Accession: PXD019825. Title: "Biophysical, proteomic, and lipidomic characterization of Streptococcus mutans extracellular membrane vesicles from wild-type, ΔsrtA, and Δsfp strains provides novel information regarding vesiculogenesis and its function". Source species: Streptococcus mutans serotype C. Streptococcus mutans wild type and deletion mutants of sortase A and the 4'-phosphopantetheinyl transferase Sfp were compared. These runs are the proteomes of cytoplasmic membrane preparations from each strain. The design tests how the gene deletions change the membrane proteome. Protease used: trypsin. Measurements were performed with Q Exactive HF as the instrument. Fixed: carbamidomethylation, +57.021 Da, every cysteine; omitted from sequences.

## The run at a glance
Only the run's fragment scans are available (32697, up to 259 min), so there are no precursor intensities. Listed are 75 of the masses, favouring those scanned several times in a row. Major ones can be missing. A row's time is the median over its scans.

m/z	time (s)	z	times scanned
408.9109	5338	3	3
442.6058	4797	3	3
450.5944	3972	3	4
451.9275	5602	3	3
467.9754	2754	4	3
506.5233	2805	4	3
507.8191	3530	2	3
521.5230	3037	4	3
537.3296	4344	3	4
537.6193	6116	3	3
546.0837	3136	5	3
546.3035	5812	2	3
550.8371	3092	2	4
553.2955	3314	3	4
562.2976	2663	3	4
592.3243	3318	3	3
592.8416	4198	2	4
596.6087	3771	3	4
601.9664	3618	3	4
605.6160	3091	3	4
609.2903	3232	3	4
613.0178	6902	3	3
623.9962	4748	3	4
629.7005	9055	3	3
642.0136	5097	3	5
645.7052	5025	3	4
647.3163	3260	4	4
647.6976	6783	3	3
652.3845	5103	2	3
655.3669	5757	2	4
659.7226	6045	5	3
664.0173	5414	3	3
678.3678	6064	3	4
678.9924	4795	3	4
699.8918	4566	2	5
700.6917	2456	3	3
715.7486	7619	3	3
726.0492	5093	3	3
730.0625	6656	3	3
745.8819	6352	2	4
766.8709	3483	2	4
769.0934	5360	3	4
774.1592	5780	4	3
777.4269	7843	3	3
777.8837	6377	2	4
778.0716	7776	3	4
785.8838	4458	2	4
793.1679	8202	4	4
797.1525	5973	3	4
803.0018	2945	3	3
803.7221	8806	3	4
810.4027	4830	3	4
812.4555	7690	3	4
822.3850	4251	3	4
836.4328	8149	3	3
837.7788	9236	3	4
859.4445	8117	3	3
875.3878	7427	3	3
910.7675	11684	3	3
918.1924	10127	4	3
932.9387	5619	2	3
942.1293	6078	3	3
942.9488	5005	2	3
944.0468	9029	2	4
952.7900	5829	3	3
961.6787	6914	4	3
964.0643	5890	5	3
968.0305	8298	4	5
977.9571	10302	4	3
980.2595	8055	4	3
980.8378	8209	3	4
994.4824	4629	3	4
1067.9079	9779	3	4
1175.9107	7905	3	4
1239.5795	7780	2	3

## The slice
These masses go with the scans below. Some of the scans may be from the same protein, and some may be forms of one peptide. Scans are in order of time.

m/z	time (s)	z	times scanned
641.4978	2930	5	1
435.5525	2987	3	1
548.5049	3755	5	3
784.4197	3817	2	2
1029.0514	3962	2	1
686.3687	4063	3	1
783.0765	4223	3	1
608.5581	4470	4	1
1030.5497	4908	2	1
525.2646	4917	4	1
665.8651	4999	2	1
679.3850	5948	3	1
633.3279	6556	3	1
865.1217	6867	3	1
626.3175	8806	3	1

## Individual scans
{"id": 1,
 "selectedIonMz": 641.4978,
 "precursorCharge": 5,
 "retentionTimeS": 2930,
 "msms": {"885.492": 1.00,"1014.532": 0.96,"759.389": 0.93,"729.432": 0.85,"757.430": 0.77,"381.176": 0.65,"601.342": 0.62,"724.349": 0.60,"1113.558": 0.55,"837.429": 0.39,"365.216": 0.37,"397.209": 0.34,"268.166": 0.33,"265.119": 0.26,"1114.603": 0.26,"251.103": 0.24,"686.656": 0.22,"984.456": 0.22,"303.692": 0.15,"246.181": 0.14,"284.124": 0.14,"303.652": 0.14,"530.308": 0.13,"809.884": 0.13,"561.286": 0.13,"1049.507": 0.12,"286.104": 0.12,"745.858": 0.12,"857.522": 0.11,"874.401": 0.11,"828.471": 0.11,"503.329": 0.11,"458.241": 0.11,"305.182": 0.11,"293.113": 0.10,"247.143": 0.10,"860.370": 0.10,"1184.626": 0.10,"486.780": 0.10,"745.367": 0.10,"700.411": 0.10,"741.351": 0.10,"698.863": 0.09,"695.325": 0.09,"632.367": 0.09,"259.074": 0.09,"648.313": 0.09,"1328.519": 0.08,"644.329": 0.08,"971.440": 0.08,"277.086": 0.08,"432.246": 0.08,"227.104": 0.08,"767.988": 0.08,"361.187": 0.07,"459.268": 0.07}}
Proposed peptide: VFNPPADYNEDDYYQREDDKPETVKR
Assignment confidence: probable, 90%
Annotated peaks:
| m/z | ion |
|---|---|
| 247.143 | b2 |
| 361.187 | b3 |
| 365.216 | y6 2+ |
| 458.241 | b4 |
| 486.780 | y8 2+ |
| 503.329 | y4 |
| 632.367 | y5 |
| 729.432 | y6 |
| 741.351 | b7 |
| 857.522 | y7 |

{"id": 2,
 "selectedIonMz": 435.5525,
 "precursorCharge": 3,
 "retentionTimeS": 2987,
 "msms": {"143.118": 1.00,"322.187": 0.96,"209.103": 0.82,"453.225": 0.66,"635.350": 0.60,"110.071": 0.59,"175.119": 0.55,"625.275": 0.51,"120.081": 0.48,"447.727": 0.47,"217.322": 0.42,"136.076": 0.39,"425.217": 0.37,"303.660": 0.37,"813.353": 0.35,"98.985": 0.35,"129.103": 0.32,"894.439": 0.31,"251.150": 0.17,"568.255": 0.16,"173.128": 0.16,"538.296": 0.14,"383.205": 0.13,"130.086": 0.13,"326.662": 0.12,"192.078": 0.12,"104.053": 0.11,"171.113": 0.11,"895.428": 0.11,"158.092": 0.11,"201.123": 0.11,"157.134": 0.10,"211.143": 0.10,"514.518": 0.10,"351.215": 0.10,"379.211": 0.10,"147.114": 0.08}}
Proposed peptide: GLAHISTGDMFR
Assignment confidence: secure, 99%
Annotated peaks:
| m/z | ion |
|---|---|
| 104.053 | imm. M |
| 110.071 | imm. H |
| 120.081 | imm. F |
| 143.118 | a2 |
| 158.092 | y1-NH3 |
| 171.113 | b2 |
| 173.128 | internal IS-CO |
| 175.119 | y1 |
| 201.123 | internal IS |
| 209.103 | internal AH |
| 251.150 | internal HI |
| 322.187 | y2 |
| 351.215 | a4 |
| 379.211 | b4 |
| 453.225 | y3 |
| 568.255 | y4 |
| 625.275 | y5 |
| 813.353 | y7 |

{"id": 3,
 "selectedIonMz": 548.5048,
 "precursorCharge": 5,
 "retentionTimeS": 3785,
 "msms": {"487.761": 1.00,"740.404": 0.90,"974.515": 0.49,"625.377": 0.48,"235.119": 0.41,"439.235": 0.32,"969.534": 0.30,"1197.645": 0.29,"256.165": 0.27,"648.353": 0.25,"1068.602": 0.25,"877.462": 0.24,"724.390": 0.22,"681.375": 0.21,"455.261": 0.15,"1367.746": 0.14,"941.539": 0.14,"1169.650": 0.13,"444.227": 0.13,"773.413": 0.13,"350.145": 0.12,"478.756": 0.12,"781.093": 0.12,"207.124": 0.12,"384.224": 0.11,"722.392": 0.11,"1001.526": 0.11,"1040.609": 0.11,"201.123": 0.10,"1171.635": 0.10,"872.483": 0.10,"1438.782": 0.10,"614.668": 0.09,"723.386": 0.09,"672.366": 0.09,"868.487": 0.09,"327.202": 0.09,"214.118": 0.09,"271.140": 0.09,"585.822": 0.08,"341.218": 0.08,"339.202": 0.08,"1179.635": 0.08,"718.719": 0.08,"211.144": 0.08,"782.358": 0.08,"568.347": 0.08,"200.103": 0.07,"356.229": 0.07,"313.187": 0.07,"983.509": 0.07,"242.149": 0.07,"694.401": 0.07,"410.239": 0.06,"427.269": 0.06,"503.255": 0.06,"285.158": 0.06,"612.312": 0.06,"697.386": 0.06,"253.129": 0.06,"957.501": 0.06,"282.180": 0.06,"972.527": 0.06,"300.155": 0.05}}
Proposed peptide: none found

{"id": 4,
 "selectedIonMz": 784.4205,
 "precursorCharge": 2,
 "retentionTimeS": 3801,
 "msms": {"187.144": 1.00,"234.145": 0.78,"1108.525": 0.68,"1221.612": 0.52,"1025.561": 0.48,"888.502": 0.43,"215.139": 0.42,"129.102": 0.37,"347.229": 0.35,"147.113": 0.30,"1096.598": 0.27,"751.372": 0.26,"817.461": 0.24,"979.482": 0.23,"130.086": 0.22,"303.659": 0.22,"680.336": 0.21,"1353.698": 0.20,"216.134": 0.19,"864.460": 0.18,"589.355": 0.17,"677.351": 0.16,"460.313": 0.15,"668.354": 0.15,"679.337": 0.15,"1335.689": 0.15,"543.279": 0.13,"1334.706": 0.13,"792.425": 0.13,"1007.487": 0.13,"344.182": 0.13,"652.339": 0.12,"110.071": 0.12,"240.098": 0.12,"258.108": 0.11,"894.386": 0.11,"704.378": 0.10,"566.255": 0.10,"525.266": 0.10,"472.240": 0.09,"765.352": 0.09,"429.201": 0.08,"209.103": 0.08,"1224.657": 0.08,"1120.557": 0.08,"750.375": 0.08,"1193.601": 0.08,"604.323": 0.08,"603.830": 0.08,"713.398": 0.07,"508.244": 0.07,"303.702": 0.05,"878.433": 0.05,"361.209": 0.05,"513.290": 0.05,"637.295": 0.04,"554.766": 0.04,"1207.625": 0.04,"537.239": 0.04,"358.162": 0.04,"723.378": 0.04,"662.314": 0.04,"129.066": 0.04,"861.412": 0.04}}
Proposed peptide: TIEQAHALDEILSK
Assignment confidence: secure, 99%
Annotated peaks:
| m/z | ion |
|---|---|
| 110.071 | imm. H |
| 129.102 | y1-H2O |
| 130.086 | y1-NH3 |
| 147.113 | y1 |
| 187.144 | a2 |
| 209.103 | internal AH |
| 215.139 | b2 |
| 216.134 | y2-H2O |
| 234.145 | y2 |
| 240.098 | internal EQ-H2O |
| 258.108 | internal EQ |
| 344.182 | b3 |
| 347.229 | y3 |
| 358.162 | internal LDE |
| 460.313 | y4 |
| 472.240 | b4 |
| 525.266 | b5-H2O |
| 543.279 | b5 |
| 554.766 | b10 2+ |
| 589.355 | y5 |
| 603.830 | y11-H2O 2+ |
| 604.323 | y11-NH3 2+ |
| 652.339 | a6 |
| 668.354 | y12-H2O 2+ |
| 677.351 | y12 2+ |
| 680.336 | b6 |
| 704.378 | y6 |
| 723.378 | a7 |
| 751.372 | b7 |
| 817.461 | y7 |
| 864.460 | b8 |
| 888.502 | y8 |
| 979.482 | b9 |
| 1025.561 | y9 |
| 1096.598 | y10 |
| 1108.525 | b10 |
| 1207.625 | y11-NH3 |
| 1221.612 | b11 |
| 1224.657 | y11 |
| 1335.689 | y12-H2O |
| 1353.698 | y12 |

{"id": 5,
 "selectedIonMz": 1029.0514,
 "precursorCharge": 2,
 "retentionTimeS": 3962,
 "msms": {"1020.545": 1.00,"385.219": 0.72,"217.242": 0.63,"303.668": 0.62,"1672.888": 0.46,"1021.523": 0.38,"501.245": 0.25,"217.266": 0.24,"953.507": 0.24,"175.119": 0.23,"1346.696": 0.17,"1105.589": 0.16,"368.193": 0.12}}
Proposed peptide: RLDVNIAQGHPIIEYYR
Assignment confidence: probable, 90%
Annotated peaks:
| m/z | ion |
|---|---|
| 175.119 | y1 |
| 368.193 | b3-NH3 |
| 385.219 | b3 |
| 501.245 | y3 |
| 953.507 | y7 |
| 1020.545 | precursor-NH3 2+ |
| 1346.696 | y11 |
| 1672.888 | y14 |

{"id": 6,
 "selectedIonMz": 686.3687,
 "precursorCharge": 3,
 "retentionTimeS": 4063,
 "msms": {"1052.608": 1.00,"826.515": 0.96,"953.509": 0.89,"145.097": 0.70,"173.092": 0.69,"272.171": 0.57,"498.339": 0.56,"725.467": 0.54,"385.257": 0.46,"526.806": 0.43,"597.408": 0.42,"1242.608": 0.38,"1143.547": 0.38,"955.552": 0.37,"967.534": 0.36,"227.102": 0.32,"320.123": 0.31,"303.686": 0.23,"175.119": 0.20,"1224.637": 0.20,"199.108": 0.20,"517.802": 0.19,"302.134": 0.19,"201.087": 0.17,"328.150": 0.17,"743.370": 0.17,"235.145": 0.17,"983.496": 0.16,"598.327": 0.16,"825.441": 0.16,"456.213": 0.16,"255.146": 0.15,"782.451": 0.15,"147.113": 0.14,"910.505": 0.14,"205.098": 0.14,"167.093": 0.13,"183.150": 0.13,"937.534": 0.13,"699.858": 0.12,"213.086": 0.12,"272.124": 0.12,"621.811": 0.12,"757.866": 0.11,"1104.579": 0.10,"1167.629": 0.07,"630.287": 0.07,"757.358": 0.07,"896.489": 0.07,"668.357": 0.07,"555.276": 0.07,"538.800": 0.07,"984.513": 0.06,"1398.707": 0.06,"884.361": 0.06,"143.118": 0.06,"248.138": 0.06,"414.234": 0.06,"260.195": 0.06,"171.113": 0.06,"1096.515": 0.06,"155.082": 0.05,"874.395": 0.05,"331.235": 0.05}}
Proposed peptide: RLDVNIAQGHPIIEYYR
Assignment confidence: secure, 99%
Annotated peaks:
| m/z | ion |
|---|---|
| 175.119 | y1 |
| 598.327 | b5 |
| 630.287 | y4 |
| 743.370 | y5 |
| 782.451 | b7 |
| 910.505 | b8 |
| 953.509 | y7 |
| 967.534 | b9 |
| 1104.579 | b10 |
Probable co-eluting peptide: FGDPETQVILPR (2+), giving b2 205.098, y2 272.171, b3 320.123, y3 385.257, y4 498.339, y5 597.408, y6 725.467, y7 826.515, b8 874.395, y8 955.552, y9 1052.608, y10 1167.629

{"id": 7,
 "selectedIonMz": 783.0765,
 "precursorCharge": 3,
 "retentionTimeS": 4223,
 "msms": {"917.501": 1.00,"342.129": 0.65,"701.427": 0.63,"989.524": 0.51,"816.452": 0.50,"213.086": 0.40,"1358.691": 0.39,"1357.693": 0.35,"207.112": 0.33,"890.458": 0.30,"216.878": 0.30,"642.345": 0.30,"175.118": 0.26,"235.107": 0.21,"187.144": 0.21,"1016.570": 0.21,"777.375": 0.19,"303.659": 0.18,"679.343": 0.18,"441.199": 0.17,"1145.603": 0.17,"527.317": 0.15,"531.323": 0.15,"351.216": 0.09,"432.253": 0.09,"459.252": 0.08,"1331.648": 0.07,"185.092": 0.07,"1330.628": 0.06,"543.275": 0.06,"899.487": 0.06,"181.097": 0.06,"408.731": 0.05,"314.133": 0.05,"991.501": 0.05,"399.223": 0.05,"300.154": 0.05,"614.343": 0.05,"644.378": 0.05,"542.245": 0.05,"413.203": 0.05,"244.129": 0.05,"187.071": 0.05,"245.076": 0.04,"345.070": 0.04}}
Proposed peptide: SFIDKGELVPDEVTN(deam)GIVKER selected as M+1
Assignment confidence: probable, 90%
Annotated peaks:
| m/z | ion |
|---|---|
| 175.118 | y1 |
| 185.092 | internal PD-CO |
| 187.071 | internal GE |
| 207.112 | a2 |
| 213.086 | internal PD |
| 235.107 | b2 |
| 244.129 | internal DK |
| 245.076 | internal DE |
| 300.154 | internal GEL |
| 342.129 | internal PDE |
| 351.216 | y6 2+ |
| 399.223 | internal GELV |
| 408.731 | y7 2+ |
| 432.253 | y3 |
| 441.199 | internal VPDE |
| 459.252 | y8 2+ |
| 531.323 | y4 |
| 542.245 | internal PDEVT |
| 679.343 | y12 2+ |
| 701.427 | y6 |
| 777.375 | b7 |
| 816.452 | y7 |
| 890.458 | b8 |
| 899.487 | y8-H2O |
| 917.501 | y8 |
| 989.524 | b9 |
| 991.501 | y18-NH3 2+ |
| 1016.570 | y9 |
| 1145.603 | y10 |
| 1357.693 | y12 |
| 1358.691 | y12 isotope |

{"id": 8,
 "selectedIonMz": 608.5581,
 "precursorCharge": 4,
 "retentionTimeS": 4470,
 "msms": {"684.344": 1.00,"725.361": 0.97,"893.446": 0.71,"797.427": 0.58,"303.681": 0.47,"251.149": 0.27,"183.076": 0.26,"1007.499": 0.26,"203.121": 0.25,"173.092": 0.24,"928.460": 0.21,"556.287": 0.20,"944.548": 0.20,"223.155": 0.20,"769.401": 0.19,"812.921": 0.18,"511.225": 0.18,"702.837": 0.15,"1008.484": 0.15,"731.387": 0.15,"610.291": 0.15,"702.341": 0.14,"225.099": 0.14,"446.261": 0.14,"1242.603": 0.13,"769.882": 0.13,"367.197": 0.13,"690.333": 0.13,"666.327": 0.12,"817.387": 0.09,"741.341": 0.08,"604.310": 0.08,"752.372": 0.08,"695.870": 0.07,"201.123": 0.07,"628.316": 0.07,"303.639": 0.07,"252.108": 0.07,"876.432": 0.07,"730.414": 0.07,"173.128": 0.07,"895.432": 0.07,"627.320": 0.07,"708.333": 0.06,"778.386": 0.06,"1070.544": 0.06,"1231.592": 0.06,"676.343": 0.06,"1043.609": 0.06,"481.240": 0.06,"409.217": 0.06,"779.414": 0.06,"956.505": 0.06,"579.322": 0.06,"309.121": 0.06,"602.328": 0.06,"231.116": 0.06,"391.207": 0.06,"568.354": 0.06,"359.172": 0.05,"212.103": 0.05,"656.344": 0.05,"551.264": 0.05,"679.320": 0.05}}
Proposed peptide: none found
Seems to contain ions of: HLGTFAGIMVTASHNPAPFNGYK (4+), giving b2 251.149, y3 367.197, b4 409.217, y4 481.240, b5 556.287, b6 627.320, b7 684.344, y6 725.361, b8 797.427, y8 893.446, y9 1007.499, y11 1231.592

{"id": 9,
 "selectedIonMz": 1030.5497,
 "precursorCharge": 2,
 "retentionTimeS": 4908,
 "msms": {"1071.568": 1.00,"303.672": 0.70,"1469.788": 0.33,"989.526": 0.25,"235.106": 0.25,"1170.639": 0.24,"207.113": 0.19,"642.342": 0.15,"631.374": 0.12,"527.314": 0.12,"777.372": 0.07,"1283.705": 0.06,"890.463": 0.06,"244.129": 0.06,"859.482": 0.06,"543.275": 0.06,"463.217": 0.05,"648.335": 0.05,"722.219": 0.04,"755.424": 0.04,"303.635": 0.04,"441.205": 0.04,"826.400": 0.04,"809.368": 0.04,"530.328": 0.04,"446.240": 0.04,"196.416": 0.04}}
Proposed peptide: SFIDKGELVPDEVTNGIVK
Assignment confidence: secure, 99%
Annotated peaks:
| m/z | ion |
|---|---|
| 207.113 | a2 |
| 235.106 | b2 |
| 244.129 | internal DK |
| 463.217 | b4 |
| 530.328 | y5 |
| 631.374 | y6 |
| 648.335 | b6 |
| 777.372 | b7 |
| 859.482 | y8 |
| 890.463 | b8 |
| 989.526 | b9 |
| 1071.568 | y10 |
| 1170.639 | y11 |
| 1283.705 | y12 |
| 1469.788 | y14 |

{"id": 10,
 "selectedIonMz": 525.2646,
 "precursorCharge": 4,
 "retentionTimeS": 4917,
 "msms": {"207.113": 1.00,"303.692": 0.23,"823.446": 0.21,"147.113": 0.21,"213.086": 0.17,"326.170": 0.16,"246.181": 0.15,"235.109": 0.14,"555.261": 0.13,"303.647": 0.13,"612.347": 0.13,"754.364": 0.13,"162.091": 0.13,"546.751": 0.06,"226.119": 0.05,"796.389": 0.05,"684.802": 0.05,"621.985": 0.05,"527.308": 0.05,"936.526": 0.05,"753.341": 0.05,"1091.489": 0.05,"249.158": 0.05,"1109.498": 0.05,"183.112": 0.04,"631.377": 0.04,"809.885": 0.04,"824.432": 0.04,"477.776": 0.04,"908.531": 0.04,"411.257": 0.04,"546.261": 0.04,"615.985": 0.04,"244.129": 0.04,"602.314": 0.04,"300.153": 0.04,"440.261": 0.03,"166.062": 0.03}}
Proposed peptide: SFIDKGELVPDEVTNGIVK + a calcium ion in place of two protons (+37.947 Da) (site open)
Assignment confidence: uncertain, 40%
Annotated peaks:
| m/z | ion |
|---|---|
| 147.113 | y1 |
| 207.113 | a2 |
| 235.109 | b2 |
| 244.129 | internal DK |
| 246.181 | y2 |
| 300.153 | internal GEL |
| 546.261 | y10-H2O 2+ |
| 546.751 | y10-NH3 2+ |
| 555.261 | y10 2+ |
| 621.985 | y17 3+ |
| 631.377 | y6 |
| 684.802 | b12 2+ |
| 754.364 | y14 2+ |
| 1091.489 | y10-H2O |

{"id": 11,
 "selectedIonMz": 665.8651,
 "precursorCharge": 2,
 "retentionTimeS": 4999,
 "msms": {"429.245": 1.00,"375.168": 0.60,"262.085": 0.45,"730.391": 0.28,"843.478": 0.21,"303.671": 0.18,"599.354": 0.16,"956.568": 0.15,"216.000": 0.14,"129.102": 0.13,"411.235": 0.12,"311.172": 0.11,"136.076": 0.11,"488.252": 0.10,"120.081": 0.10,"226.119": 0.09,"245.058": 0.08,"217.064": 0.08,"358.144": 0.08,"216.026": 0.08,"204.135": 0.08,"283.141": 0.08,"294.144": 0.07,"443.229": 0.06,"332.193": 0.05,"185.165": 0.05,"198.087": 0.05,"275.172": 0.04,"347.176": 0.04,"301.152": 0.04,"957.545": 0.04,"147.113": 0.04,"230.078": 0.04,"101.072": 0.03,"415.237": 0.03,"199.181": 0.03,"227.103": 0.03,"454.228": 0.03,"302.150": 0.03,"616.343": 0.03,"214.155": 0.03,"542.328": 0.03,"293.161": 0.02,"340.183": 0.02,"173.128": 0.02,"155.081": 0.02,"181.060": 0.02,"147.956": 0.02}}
Proposed peptide: M(ox)NLLIMGLPGAGK
Assignment confidence: secure, 99%
Annotated peaks:
| m/z | ion |
|---|---|
| 129.102 | y1-H2O |
| 147.113 | y1 |
| 155.081 | internal PG |
| 198.087 | b2-CH4SO |
| 204.135 | y2 |
| 226.119 | internal PGA |
| 245.058 | b2-NH3 |
| 262.085 | b2 |
| 275.172 | y3 |
| 283.141 | internal PGAG |
| 311.172 | b3-CH4SO |
| 332.193 | y4 |
| 347.176 | a3 |
| 358.144 | b3-NH3 |
| 375.168 | b3 |
| 415.237 | internal LIMG |
| 429.245 | y5 |
| 488.252 | b4 |
| 542.328 | y6 |
| 599.354 | y7 |
| 730.391 | y8 |
| 843.478 | y9 |
| 956.568 | y10 |

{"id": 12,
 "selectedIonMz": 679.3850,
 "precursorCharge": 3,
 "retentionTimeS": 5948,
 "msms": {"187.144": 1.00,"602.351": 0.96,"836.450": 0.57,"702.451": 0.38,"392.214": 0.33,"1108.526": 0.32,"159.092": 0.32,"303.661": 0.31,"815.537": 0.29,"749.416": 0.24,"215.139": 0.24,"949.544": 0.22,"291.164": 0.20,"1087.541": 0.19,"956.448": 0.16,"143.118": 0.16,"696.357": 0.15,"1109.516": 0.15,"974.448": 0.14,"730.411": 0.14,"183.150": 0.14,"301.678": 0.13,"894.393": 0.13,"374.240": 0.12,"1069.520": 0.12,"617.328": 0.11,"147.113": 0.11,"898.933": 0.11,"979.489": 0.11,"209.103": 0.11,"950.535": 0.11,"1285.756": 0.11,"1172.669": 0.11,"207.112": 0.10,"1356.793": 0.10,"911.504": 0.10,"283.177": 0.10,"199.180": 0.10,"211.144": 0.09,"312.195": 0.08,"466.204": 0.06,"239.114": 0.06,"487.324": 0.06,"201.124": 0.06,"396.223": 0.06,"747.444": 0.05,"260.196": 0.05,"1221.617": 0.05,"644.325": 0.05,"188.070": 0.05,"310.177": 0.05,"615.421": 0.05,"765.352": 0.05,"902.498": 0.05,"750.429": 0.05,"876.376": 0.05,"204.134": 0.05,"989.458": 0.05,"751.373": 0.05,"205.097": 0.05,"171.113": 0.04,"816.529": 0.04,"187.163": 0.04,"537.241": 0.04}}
Against scan 4, the neutral mass is about 468.31 Da heavier. The peaks in common include scan 4's b2, b7, b9, b10, b11 and y1. Moved by the same mass: scan 4's y2 to 702.451 (y6 here), y3 to 815.537 (y7 here), y6 to 1172.669 (y10 here), y7 to 1285.756 (y11 here), y8 to 1356.793 (y12 here).
Proposed peptide: TIEQAHALDEILSKLNLK
Assignment confidence: secure, 99%
Annotated peaks:
| m/z | ion |
|---|---|
| 147.113 | y1 |
| 187.144 | a2 |
| 215.139 | b2 |
| 260.196 | y2 |
| 374.240 | y3 |
| 466.204 | internal EQAH |
| 487.324 | y4 |
| 615.421 | y5 |
| 702.451 | y6 |
| 747.444 | y13 2+ |
| 751.373 | b7 |
| 815.537 | y7 |
| 902.498 | y16-H2O 2+ |
| 911.504 | y16 2+ |
| 979.489 | b9 |
| 1108.526 | b10 |
| 1172.669 | y10 |
| 1221.617 | b11 |
| 1285.756 | y11 |
| 1356.793 | y12 |
Probable co-eluting peptide: VKTDEAWGSLLSFPITSGK (3+), giving y2 204.134, y3 291.164, y4 392.214, y6 602.351, b6 644.325, y7 749.416, y8 836.450, b10 1087.541

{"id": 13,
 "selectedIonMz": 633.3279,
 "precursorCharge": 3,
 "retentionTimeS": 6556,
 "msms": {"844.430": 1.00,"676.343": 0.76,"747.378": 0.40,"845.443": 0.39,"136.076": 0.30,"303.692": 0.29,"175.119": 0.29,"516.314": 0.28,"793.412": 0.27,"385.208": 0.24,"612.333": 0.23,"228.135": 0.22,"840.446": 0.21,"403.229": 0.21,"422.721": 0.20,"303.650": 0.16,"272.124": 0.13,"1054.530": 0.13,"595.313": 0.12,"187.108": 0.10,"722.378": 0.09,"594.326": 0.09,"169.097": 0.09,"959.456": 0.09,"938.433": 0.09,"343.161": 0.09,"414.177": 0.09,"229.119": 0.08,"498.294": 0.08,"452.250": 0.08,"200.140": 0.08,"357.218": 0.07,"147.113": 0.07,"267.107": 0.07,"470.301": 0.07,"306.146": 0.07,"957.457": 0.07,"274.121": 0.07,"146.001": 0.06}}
Proposed peptide: LDGVINIDVDPACLVER
Assignment confidence: secure, 99%
Annotated peaks:
| m/z | ion |
|---|---|
| 169.097 | internal PA |
| 175.119 | y1 |
| 200.140 | internal IN-CO |
| 228.135 | internal IN |
| 229.119 | b2 |
| 272.124 | internal DGV |
| 274.121 | internal CL |
| 343.161 | internal NID |
| 385.208 | b4 |
| 403.229 | y3 |
| 422.721 | y7 2+ |
| 498.294 | b5 |
| 516.314 | y4 |
| 594.326 | b6-H2O |
| 595.313 | b6-NH3 |
| 612.333 | b6 |
| 676.343 | y5 |
| 747.378 | y6 |
| 840.446 | b8 |
| 844.430 | y7 |
| 959.456 | y8 |
| 1054.530 | b10 |

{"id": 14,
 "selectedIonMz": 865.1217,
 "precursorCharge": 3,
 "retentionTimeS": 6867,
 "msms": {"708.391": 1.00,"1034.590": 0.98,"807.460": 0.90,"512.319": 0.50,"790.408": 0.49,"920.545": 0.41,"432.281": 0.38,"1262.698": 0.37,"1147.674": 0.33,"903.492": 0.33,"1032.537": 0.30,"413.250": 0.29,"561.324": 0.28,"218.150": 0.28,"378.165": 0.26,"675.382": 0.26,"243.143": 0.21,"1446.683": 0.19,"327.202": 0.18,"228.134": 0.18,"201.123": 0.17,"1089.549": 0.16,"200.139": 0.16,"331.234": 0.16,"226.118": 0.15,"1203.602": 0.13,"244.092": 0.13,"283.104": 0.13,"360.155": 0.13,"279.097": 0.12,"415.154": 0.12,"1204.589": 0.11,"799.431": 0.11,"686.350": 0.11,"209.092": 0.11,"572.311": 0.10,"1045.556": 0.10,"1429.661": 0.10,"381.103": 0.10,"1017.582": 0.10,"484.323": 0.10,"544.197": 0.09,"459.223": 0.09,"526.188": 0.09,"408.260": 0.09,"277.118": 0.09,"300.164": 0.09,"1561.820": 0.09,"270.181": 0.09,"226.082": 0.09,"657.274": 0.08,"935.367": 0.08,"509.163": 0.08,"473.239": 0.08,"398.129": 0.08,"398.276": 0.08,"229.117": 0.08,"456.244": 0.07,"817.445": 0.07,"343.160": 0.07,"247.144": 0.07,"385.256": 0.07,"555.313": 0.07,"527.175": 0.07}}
Proposed peptide: NKGLVYDIEGNQDINLVFETIAK
Assignment confidence: secure, 99%
Annotated peaks:
| m/z | ion |
|---|---|
| 200.139 | y2-H2O |
| 201.123 | y2-NH3 |
| 218.150 | y2 |
| 226.118 | b2-NH3 |
| 228.134 | internal IN |
| 229.117 | internal DI |
| 243.143 | b2 |
| 244.092 | internal QD |
| 247.144 | internal VF |
| 270.181 | internal GLV |
| 277.118 | internal FE |
| 279.097 | internal YD |
| 300.164 | b3 |
| 327.202 | internal NLV |
| 331.234 | y3 |
| 343.160 | internal DIN |
| 378.165 | internal VYD |
| 385.256 | a4 |
| 398.276 | internal KGLV |
| 413.250 | b4 |
| 415.154 | internal GNQD |
| 432.281 | y4 |
| 456.244 | internal DINL |
| 484.323 | a5 |
| 512.319 | b5 |
| 561.324 | y5 |
| 675.382 | b6 |
| 708.391 | y6 |
| 790.408 | b7 |
| 807.460 | y7 |
| 903.492 | b8 |
| 920.545 | y8 |
| 1032.537 | b9 |
| 1034.590 | y9 |
| 1089.549 | b10 |
| 1147.674 | y10 |
| 1203.602 | b11 |
| 1262.698 | y11 |
| 1429.661 | b13-NH3 |
| 1446.683 | b13 |
| 1561.820 | y14 |

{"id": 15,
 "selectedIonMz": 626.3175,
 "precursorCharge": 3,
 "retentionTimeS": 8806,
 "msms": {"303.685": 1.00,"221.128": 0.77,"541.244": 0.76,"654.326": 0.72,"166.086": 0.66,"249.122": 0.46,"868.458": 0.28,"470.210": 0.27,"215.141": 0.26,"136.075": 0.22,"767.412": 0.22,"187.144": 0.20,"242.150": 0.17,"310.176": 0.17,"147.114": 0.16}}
Proposed peptide: TFLEEEFLTLLACYK
Assignment confidence: secure, 99%
Annotated peaks:
| m/z | ion |
|---|---|
| 136.075 | imm. Y |
| 147.114 | y1 |
| 187.144 | internal LT-CO |
| 215.141 | internal LT |
| 221.128 | a2 |
| 249.122 | b2 |
| 310.176 | y2 |
| 470.210 | y3 |
| 541.244 | y4 |
| 654.326 | y5 |
| 767.412 | y6 |
| 868.458 | y7 |

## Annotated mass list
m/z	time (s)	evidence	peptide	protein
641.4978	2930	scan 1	VFNPPADYNEDDYYQREDDKPETVKR	adk
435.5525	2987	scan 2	GLAHISTGDMFR	adk
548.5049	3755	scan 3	not assigned	-
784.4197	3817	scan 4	TIEQAHALDEILSK	adk
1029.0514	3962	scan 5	RLDVNIAQGHPIIEYYR	adk
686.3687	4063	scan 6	RLDVNIAQGHPIIEYYR	adk
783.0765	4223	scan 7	SFIDKGELVPDEVTN(deam)GIVKER selected as M+1	adk
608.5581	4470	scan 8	not assigned	-
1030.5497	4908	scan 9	SFIDKGELVPDEVTNGIVK	adk
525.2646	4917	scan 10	SFIDKGELVPDEVTNGIVK and a calcium ion in place of two protons (+37.947 Da), position not fixed by the fragments (only a guess)	adk, if the peptide is right
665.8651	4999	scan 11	M(ox)NLLIMGLPGAGK	adk
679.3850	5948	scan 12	TIEQAHALDEILSKLNLK	adk
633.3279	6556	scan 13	LDGVINIDVDPACLVER	adk
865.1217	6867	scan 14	NKGLVYDIEGNQDINLVFETIAK	adk
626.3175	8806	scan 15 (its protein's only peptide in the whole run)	TFLEEEFLTLLACYK	TetR/AcrR family transcriptional regulator (A0AAX1K0Y2) (rests on one peptide)

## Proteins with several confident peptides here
- Scans 1, 2, 4, 5, 6, 7, 9, 11, 12, 13 and 14: 10 peptides of Adenylate kinase (adk, Q8DS33). These scans cover residues 1-13, 25-36, 51-71, 90-124 and 141-206 of its 212 residues. Scan 10 may belong here too.